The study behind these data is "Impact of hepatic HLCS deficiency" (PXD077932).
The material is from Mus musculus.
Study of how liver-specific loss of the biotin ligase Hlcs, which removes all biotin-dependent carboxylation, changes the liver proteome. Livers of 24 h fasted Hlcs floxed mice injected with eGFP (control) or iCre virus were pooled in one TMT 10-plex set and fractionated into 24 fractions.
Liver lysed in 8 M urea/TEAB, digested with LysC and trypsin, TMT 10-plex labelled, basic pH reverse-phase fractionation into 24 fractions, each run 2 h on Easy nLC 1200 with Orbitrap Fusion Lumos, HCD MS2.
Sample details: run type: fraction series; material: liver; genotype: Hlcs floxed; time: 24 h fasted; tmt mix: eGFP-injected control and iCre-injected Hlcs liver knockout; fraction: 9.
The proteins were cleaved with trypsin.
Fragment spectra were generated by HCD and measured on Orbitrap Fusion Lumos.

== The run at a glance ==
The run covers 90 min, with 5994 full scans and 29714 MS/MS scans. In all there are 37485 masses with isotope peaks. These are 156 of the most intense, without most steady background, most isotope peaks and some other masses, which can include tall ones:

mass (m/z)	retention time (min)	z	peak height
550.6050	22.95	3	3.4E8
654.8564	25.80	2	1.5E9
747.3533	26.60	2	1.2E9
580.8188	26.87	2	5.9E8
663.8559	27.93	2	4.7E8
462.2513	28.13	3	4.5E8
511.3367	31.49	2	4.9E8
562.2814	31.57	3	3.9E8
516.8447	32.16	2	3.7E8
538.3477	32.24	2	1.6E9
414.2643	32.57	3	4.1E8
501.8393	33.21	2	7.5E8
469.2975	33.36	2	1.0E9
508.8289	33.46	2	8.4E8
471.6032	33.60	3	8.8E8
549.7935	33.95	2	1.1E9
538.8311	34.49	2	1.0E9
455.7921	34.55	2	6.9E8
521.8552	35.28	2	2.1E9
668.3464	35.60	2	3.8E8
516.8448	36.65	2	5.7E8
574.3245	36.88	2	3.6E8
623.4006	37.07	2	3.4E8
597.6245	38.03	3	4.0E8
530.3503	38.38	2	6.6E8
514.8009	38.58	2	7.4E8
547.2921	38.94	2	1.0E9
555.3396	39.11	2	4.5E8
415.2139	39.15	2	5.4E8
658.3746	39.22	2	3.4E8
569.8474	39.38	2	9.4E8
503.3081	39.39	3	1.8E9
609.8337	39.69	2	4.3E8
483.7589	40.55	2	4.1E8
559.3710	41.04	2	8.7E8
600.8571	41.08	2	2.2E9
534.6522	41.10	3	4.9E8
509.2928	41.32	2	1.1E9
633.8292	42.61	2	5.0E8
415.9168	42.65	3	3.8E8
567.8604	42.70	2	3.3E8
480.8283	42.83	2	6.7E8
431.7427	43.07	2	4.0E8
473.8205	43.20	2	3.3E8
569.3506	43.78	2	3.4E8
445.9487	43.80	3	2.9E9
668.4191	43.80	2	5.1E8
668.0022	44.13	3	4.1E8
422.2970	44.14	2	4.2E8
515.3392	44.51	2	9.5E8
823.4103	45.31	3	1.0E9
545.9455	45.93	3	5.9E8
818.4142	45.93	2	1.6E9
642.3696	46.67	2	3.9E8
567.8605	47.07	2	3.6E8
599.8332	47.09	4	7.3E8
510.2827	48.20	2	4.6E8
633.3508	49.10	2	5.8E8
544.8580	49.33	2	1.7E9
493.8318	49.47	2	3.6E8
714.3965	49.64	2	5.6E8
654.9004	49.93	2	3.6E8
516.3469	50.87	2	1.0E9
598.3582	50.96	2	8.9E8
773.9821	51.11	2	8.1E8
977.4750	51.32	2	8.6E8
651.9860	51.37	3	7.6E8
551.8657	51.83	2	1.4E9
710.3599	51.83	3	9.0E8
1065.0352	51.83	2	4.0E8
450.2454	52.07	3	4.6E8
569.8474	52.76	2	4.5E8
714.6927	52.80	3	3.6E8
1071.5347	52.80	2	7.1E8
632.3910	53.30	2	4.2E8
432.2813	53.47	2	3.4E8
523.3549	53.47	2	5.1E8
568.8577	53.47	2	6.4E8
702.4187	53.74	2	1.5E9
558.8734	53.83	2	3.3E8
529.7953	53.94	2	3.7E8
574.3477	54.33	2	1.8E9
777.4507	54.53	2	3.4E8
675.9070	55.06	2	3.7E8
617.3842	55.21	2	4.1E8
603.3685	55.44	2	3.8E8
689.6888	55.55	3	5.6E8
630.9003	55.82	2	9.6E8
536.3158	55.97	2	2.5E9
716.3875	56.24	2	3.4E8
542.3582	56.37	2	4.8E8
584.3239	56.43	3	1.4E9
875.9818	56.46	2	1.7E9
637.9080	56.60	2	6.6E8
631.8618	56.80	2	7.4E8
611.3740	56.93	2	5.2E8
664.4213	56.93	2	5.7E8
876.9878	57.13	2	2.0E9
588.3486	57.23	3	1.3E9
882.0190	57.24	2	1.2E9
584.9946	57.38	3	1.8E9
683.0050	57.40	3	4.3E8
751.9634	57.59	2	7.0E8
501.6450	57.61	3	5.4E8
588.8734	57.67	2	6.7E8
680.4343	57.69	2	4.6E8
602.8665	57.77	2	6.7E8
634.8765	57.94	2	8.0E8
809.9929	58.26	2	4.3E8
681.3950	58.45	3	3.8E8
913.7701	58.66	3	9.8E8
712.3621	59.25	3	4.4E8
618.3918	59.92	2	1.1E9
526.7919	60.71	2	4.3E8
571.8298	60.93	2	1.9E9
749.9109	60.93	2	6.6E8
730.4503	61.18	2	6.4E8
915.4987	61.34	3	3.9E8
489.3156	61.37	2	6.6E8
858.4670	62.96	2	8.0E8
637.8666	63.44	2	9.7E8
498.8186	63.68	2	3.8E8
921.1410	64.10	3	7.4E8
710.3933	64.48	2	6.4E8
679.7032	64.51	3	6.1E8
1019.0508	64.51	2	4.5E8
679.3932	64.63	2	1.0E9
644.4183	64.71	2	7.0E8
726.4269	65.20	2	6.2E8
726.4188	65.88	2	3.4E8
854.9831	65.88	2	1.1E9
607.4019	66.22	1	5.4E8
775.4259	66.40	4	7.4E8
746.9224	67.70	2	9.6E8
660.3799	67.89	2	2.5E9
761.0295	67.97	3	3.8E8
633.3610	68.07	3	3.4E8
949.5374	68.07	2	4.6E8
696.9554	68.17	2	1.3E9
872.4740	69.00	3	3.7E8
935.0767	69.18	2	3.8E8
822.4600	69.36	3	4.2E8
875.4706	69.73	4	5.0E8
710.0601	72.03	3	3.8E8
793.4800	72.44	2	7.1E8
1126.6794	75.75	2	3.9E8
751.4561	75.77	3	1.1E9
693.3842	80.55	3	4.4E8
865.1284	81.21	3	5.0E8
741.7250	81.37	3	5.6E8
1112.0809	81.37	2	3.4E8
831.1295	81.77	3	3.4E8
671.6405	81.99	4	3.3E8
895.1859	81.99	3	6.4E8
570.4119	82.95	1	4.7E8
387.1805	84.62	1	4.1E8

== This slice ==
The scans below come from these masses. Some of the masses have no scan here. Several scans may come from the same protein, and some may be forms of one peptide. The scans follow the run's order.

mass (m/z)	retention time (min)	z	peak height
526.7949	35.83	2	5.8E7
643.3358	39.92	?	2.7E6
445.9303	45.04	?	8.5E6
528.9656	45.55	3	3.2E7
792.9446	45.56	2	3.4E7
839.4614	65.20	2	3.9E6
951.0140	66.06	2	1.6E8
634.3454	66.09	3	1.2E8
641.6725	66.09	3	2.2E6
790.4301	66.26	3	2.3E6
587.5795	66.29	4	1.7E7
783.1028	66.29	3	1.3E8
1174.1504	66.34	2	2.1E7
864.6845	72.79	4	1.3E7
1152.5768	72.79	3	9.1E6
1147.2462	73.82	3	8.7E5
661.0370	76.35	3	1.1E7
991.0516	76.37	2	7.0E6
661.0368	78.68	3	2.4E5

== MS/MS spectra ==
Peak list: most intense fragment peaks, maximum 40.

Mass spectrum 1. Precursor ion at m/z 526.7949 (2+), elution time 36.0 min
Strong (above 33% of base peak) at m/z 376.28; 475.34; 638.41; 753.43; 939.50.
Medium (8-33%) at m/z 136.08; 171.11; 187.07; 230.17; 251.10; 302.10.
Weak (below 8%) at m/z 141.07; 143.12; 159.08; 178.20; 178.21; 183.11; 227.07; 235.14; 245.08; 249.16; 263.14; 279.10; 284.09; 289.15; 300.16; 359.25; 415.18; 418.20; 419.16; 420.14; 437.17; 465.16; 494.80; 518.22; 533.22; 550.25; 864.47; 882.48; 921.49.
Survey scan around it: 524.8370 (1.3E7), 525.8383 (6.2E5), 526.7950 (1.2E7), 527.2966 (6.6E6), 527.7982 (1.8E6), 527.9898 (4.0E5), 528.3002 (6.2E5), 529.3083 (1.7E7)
Peptide: IGEDYVK(tmt) (0.99)
Marked peaks: y1 (376.28); y2 (475.34); y3 (638.41); y6 (939.50); y4 (753.43); internal GED (302.10); b2 (171.11); Imm-Y (136.08); intact tag (230.17); internal DY-CO (251.10); internal GE (187.07); y5 (882.48); internal ED (245.08); internal GE-CO (159.08); b4 (415.18); internal DY (279.10); internal ED-H2O (227.07); y6-H2O (921.49); b3 (300.16); a2 (143.12); internal YV-CO (235.14); y5-H2O (864.47); internal GEDY (465.16); internal GED-H2O (284.09); y1-NH3 (359.25); internal YV (263.14)

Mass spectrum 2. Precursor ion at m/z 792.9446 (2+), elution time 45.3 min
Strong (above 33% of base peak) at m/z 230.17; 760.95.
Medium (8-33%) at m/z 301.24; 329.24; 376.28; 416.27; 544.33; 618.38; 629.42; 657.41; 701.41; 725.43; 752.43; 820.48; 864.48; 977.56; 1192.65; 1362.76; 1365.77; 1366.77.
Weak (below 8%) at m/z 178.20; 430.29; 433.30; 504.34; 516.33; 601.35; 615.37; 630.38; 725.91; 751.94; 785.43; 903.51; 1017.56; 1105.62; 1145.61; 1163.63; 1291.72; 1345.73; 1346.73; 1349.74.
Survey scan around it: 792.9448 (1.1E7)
Peptide: (tmt)-VSQLYM(ox)NQK(tmt) (0.99)
Marked peaks: p-CH4SO(2+) (760.95); intact tag (230.17); b3 (544.33); b4 (657.41); y8-CH4SO (1192.65); y5-CH4SO (864.48); a1 (301.24); b1 (329.24); y4-CH4SO (701.41); b5 (820.48); y3 (618.38); y6-CH4SO (977.56); b2 (416.27); y1 (376.28); a4 (629.42); b6-CH4SO (903.51); a3 (516.33); y2 (504.34); b7-CH4SO (1017.56); b8-CH4SO (1145.61); y7-CH4SO (1105.62); y3-NH3 (601.35)

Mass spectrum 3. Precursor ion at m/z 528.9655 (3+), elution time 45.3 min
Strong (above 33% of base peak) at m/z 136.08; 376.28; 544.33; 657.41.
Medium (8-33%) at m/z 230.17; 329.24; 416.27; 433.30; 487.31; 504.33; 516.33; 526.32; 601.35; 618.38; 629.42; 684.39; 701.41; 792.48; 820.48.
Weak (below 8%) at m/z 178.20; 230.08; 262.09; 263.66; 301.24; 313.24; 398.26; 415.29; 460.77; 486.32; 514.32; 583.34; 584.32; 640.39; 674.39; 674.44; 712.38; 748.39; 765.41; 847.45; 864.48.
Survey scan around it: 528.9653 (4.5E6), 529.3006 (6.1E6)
Same neutral mass as scan 2, in a different charge state and at about the same time. Recurring here: that scan's b1, b2, b3, b4, b5, y1, y2 and y3.
Peptide: (tmt)-VSQLYM(ox)NQK(tmt) (0.99)
Marked peaks: b3 (544.33); b4 (657.41); Imm-Y (136.08); y1 (376.28); y3 (618.38); intact tag (230.17); b5 (820.48); a4 (629.42); y2 (504.33); y4-CH4SO (701.41); a3 (516.33); b2 (416.27); y3-NH3 (601.35); b1 (329.24); y2-NH3 (487.31); a5 (792.48); b3-H2O (526.32); y4 (765.41); a1 (301.24); y5-CH4SO (864.48); b2-H2O (398.26); y4-NH3 (748.39); y2-H2O (486.32); b4-NH3 (640.39); internal M(ox)N (262.09)

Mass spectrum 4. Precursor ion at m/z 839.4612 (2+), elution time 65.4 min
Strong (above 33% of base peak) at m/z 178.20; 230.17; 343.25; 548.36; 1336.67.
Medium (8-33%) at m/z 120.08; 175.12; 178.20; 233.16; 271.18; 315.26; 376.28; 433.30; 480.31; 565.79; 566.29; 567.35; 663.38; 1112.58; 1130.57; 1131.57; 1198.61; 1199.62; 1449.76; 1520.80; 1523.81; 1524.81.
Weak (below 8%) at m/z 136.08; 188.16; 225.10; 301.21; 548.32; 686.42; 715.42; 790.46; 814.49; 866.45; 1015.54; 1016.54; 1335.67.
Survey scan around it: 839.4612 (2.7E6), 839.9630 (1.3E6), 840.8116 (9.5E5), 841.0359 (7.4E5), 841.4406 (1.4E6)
Peptide: (tmt)-LHSFVSDDIFLR (0.99)
Marked peaks: intact tag (230.17); y4 (548.36); b1 (343.25); y1 (175.12); a1 (315.26); y5 (663.38); b8 (1130.57); Imm-F (120.08); b2 (480.31); b8(2+) (565.79); y10 (1198.61); b3 (567.35); y2-NH3 (271.18); y11 (1335.67); b7 13C (1016.54); b7 (1015.54)

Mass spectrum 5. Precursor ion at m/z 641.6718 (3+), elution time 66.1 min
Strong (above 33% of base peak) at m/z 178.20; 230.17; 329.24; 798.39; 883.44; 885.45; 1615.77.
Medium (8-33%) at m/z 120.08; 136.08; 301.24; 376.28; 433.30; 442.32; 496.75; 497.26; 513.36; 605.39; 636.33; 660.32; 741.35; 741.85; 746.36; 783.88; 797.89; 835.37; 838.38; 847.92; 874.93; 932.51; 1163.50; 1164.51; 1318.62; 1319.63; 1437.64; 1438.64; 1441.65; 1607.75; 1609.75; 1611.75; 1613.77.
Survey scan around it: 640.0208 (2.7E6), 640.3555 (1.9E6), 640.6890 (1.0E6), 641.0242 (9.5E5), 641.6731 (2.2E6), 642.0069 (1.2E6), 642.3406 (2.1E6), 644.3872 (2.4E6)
Peptide: (tmt)-VLYPNDNFFEGK(tmt) and a sodium ion in place of a proton (+21.982 Da), position not fixed by the fragments (0.40)
Marked peaks: intact tag (230.17); b1 (329.24); b2 (442.32); a1 (301.24); y1 (376.28); b3 (605.39); y2 (433.30); y9 (1318.62); Imm-F (120.08); Imm-Y (136.08); y11(2+) (797.89); y10(2+) (741.35)

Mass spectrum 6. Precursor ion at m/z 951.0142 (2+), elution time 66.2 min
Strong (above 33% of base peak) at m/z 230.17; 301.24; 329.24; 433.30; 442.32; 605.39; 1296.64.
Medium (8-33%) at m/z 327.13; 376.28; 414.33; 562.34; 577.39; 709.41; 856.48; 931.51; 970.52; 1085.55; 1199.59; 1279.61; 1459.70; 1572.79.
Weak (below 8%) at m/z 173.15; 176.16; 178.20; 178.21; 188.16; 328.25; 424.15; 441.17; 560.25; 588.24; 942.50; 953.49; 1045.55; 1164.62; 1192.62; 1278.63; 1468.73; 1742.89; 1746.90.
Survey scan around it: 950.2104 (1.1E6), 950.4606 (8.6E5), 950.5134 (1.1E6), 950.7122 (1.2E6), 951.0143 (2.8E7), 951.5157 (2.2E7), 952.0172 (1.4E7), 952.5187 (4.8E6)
Peptide: (tmt)-VLYPNDNFFEGK(tmt) (0.99)
Marked peaks: b2 (442.32); intact tag (230.17); b1 (329.24); y9 (1296.64); b3 (605.39); a1 (301.24); y2 (433.30); y6 (970.52); y4 (709.41); y3 (562.34); a3 (577.39); y10 (1459.70); y5 (856.48); b6 (931.51); y1 (376.28); y7 (1085.55); y11 (1572.79); a2 (414.33); y8 (1199.59); internal PND (327.13); y9-NH3 (1279.61); internal PNDN (441.17); b7 (1045.55); internal PNDNF (588.24); y9-H2O (1278.63); y6-NH3 (953.49); b8 (1192.62); p-NH3(2+) (942.50); a8 (1164.62); b10 (1468.73)

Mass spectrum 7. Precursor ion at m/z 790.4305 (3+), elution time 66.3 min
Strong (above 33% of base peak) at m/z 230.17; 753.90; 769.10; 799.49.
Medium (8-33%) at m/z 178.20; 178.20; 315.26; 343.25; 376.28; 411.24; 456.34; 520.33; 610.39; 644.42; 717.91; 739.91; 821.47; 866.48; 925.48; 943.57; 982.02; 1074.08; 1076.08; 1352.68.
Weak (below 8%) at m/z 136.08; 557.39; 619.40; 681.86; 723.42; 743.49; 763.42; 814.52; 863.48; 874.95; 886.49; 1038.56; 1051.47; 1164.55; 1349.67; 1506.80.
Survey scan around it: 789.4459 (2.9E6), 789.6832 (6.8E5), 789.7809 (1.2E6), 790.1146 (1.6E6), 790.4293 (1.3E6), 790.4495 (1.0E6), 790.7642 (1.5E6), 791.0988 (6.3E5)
Peptide: (tmt)-LITSVAEVVNNDPM(ox)VGSK(tmt) + a sodium ion in place of a proton (+21.982 Da) (site open) (0.90)
Marked peaks: p-CH4SO(3+) (769.10); intact tag (230.17); y6-CH4SO (799.49); b1 (343.25); y1 (376.28); y3 (520.33); b2 (456.34); a1 (315.26); b7 (943.57); b4 (644.42); y4 (619.40); b5 (743.49); b6 (814.52); y6 (863.48); b12 (1506.80); b3 (557.39)

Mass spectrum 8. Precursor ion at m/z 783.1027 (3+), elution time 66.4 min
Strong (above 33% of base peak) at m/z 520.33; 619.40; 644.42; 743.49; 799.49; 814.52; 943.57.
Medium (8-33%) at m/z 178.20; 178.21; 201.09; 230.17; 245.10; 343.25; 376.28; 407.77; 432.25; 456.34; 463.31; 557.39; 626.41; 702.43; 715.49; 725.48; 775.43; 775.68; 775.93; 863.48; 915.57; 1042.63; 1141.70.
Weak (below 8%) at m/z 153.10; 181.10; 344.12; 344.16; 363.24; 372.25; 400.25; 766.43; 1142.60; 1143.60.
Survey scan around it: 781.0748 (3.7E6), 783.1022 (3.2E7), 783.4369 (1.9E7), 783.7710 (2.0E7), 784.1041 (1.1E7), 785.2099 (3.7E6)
Against scan 7, the neutral mass is about 21.98 Da lighter. Shared peaks include scan 7's b4, b5, b6, b7, y1, y3, y4 and y6.
Peptide: (tmt)-LITSVAEVVNNDPM(ox)VGSK(tmt) (0.99)
Marked peaks: b7 (943.57); y3 (520.33); y6-CH4SO (799.49); b5 (743.49); y4 (619.40); b6 (814.52); b4 (644.42); b8 (1042.63); internal PM(ox) (245.10); y6 (863.48); y1 (376.28); intact tag (230.17); b2 (456.34); y2 (463.31); y6(2+) (432.25); b1 (343.25); b5-H2O (725.48); b4-H2O (626.41); b3 (557.39); y5-CH4SO (702.43); internal AE (201.09); b9 (1141.70); a7 (915.57); a5 (715.49); y5 (766.43); y9-CH4SO 13C (1143.60); y9-CH4SO (1142.60); internal NND (344.12); y6-CH4SO(2+) (400.25); internal PM(ox)V (344.16)

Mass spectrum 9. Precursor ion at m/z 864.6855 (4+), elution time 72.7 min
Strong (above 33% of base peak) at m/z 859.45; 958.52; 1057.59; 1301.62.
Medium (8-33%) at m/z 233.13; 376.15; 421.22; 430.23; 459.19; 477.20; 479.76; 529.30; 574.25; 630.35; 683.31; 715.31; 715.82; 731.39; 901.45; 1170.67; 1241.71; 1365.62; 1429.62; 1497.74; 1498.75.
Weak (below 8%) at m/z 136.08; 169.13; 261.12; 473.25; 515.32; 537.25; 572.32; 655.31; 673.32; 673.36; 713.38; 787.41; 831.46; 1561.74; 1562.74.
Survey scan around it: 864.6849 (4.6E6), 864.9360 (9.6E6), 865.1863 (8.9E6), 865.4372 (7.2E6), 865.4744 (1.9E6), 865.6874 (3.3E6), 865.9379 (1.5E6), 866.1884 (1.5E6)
Peptide: (tmt)-WVDTQVVLALPYDTPVPGYM(ox)NNTVNTM(ox)R (0.90)
Marked peaks: b5 (859.45); b6 (958.52); b7 (1057.59); y12-CH4SO (1365.62); internal PYD (376.15); b3 (630.35); internal PYDT (477.20); internal PY-CO (233.13); b9 (1241.71); y12-CH4SO(2+) (683.31); b8 (1170.67); b4 (731.39); y8-CH4SO (901.45); y12(2+) 13C (715.82); y12(2+) (715.31); y12 (1429.62); internal PYDTP (574.25); b2 (515.32); internal PY (261.12); y6-CH4SO (673.36); y4 (537.25); y4-CH4SO (473.25); Imm-Y (136.08); a5 (831.46); y14-CH4SO 13C (1562.74); internal PYDTPV (673.32); y5-CH4SO (572.32); y7-CH4SO (787.41); b4-H2O (713.38); y14-CH4SO (1561.74)

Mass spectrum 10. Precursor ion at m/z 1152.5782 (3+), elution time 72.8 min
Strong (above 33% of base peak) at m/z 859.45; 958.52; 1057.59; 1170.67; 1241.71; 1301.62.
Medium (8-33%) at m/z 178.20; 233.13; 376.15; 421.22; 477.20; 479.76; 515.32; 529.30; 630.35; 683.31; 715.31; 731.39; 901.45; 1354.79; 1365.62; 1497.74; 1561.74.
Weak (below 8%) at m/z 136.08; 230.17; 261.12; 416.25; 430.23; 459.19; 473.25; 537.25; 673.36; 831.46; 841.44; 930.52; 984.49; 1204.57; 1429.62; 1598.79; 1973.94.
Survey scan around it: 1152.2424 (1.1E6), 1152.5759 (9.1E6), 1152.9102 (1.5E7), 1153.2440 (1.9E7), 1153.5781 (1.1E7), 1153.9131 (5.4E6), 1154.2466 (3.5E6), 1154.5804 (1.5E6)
The same neutral mass as scan 9, at another charge and at about the same time. Recurring here: that scan's b5, b6, b7, b8, b9, y4, y12 and y12(2+).
Peptide: (tmt)-WVDTQVVLALPYDTPVPGYM(ox)NNTVNTM(ox)R (0.90)
Marked peaks: b5 (859.45); b6 (958.52); b7 (1057.59); b9 (1241.71); b8 (1170.67); b3 (630.35); y12-CH4SO (1365.62); internal PYD (376.15); y12-CH4SO(2+) (683.31); b4 (731.39); b10 (1354.79); b2 (515.32); y12(2+) (715.31); internal PY-CO (233.13); internal PYDT (477.20); y14-CH4SO (1561.74); y8-CH4SO (901.45); a6 (930.52); y12 (1429.62); a5 (831.46); y4-CH4SO (473.25); b1 (416.25); y4 (537.25); intact tag (230.17); b5-H2O (841.44); y6-CH4SO (673.36); internal PY (261.12); Imm-Y (136.08)

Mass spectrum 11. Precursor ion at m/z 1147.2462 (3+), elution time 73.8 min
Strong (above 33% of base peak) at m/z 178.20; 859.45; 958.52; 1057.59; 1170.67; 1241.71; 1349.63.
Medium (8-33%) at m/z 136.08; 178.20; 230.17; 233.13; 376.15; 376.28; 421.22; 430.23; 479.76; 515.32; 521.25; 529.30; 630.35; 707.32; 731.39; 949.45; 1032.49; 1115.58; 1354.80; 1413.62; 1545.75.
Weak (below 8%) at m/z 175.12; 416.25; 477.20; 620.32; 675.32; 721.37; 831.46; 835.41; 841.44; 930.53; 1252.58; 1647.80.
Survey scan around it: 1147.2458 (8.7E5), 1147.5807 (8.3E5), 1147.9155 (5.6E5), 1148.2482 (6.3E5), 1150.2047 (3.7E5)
Compared with scan 10, the neutral mass is about 16.00 Da lighter. Shared peaks include that scan's b3, b4, b5, b6, b7, b8, b9 and b10. Shifted by that mass, divided by the ion's charge: scan 10's y4 to 521.25, y12 to 1413.62, y12(2+) to 707.32.
Peptide: (tmt)-WVDTQVVLALPYDTPVPGYM(ox)NNTVNTMR (0.98)
Marked peaks: b5 (859.45); b6 (958.52); b7 (1057.59); y12-CH4SO (1349.63); b9 (1241.71); b8 (1170.67); b3 (630.35); y14-CH4SO (1545.75); internal PYD (376.15); intact tag (230.17); b10 (1354.80); y12 (1413.62); b4 (731.39); y4 (521.25); y12(2+) (707.32); y8 (949.45); b2 (515.32); y9-CH4SO (1032.49); Imm-Y (136.08); y1 (175.12); internal PYDT (477.20); b1 (416.25); a6 (930.53); y7 (835.41); y12-CH4SO(2+) (675.32); y11-CH4SO (1252.58); y5 (620.32); a5 (831.46); b5-H2O (841.44); y6 (721.37)

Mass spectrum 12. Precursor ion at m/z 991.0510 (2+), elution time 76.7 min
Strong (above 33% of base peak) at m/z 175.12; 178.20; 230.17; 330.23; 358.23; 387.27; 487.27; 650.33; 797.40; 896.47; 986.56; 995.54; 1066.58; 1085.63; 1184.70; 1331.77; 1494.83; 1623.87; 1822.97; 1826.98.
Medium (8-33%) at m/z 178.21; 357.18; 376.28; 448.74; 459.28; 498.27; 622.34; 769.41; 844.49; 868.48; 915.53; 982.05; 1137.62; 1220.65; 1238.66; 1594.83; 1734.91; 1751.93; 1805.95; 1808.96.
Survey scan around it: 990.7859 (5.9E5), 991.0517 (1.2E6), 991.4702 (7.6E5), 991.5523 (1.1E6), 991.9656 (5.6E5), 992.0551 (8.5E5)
Peptide: (tmt)-QEYFVVAATLQDVIR (0.99)
Marked peaks: b4 (797.40); b5 (896.47); b2 (487.27); b6 (995.54); intact tag (230.17); b3 (650.33); y10 (1085.63); y13 (1494.83); y12 (1331.77); y3 (387.27); y9 (986.56); b1 (358.23); y1 (175.12); y14 (1623.87); y11 (1184.70); b7 (1066.58); a1 (330.23); b8 (1137.62); a2 (459.28); a3 (622.34); a4 (769.41); y8 (915.53); a5 (868.48); b12 (1594.83); y7 (844.49); b9 (1238.66); b9-H2O (1220.65); p-H2O(2+) (982.05); internal LQD (357.18)

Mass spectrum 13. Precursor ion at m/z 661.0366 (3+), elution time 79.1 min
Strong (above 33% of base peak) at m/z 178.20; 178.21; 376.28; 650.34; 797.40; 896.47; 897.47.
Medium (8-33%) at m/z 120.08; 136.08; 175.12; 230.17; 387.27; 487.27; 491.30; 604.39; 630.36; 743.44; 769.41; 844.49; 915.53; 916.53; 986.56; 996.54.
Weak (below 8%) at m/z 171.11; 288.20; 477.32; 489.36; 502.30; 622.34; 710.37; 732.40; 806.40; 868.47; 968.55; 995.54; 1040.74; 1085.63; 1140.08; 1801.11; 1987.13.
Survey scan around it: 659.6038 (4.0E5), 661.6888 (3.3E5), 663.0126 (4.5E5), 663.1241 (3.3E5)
The same neutral mass as scan 12, in a different charge state, but 2 min later. Shared peaks include that scan's b5, b6, y1, y3, y7, y8, y9 and y10.
Peptide: (tmt)-QEYFVVAATLQDVIR (0.99)
Marked peaks: b4 (797.40); b3 (650.34); b5 13C (897.47); b5 (896.47); Imm-F (120.08); b2 (487.27); intact tag (230.17); y9 (986.56); y8 13C (916.53); y8 (915.53); y1 (175.12); y6 (743.44); Imm-Y (136.08); y3 (387.27); y7 (844.49); a4 (769.41); y5 (630.36); y4 (502.30); y10 (1085.63); y9-H2O (968.55); a5 (868.47); a3 (622.34); y2 (288.20); b6 (995.54); internal VA (171.11)

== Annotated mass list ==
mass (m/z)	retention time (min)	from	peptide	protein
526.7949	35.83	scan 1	IGEDYVK(tmt)	Pygl
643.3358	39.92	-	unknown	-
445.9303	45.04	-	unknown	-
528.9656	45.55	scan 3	(tmt)-VSQLYM(ox)NQK(tmt)	Pygl
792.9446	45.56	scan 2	(tmt)-VSQLYM(ox)NQK(tmt)	Pygl
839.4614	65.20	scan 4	(tmt)-LHSFVSDDIFLR	Pygl
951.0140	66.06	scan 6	(tmt)-VLYPNDNFFEGK(tmt)	Pygl (or a close relative)
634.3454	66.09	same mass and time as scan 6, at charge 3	(tmt)-VLYPNDNFFEGK(tmt)	Pygl (or a close relative)
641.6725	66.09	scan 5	(tmt)-VLYPNDNFFEGK(tmt), carrying a sodium ion in place of a proton (+21.982 Da) at an undetermined site (only a guess)	Pygl (or a close relative), if the peptide is right
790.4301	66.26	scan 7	(tmt)-LITSVAEVVNNDPM(ox)VGSK(tmt) with a sodium ion in place of a proton (+21.982 Da) (unlocalised)	Pygl
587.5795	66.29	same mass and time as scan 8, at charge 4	(tmt)-LITSVAEVVNNDPM(ox)VGSK(tmt)	Pygl
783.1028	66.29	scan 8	(tmt)-LITSVAEVVNNDPM(ox)VGSK(tmt)	Pygl
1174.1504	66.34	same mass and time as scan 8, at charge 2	(tmt)-LITSVAEVVNNDPM(ox)VGSK(tmt)	Pygl
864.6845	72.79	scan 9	(tmt)-WVDTQVVLALPYDTPVPGYM(ox)NNTVNTM(ox)R	Pygl
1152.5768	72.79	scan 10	(tmt)-WVDTQVVLALPYDTPVPGYM(ox)NNTVNTM(ox)R	Pygl
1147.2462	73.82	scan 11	(tmt)-WVDTQVVLALPYDTPVPGYM(ox)NNTVNTMR	Pygl
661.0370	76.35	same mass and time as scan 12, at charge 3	(tmt)-QEYFVVAATLQDVIR	Pygl
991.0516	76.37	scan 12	(tmt)-QEYFVVAATLQDVIR	Pygl
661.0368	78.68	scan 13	(tmt)-QEYFVVAATLQDVIR	Pygl

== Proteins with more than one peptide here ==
- Scans 1, 2, 3, 4, 6, 7, 8, 9, 10, 11, 12 and 13: 7 peptides of Glycogen phosphorylase, liver form (Pygl, Q9ET01). These scans cover residues 216-243, 279-290, 296-310, 508-514, 522-533, 623-640 and 788-796 of its 850 residues. 1 of the peptides could also come from a close relative. Scan 5 may belong here too.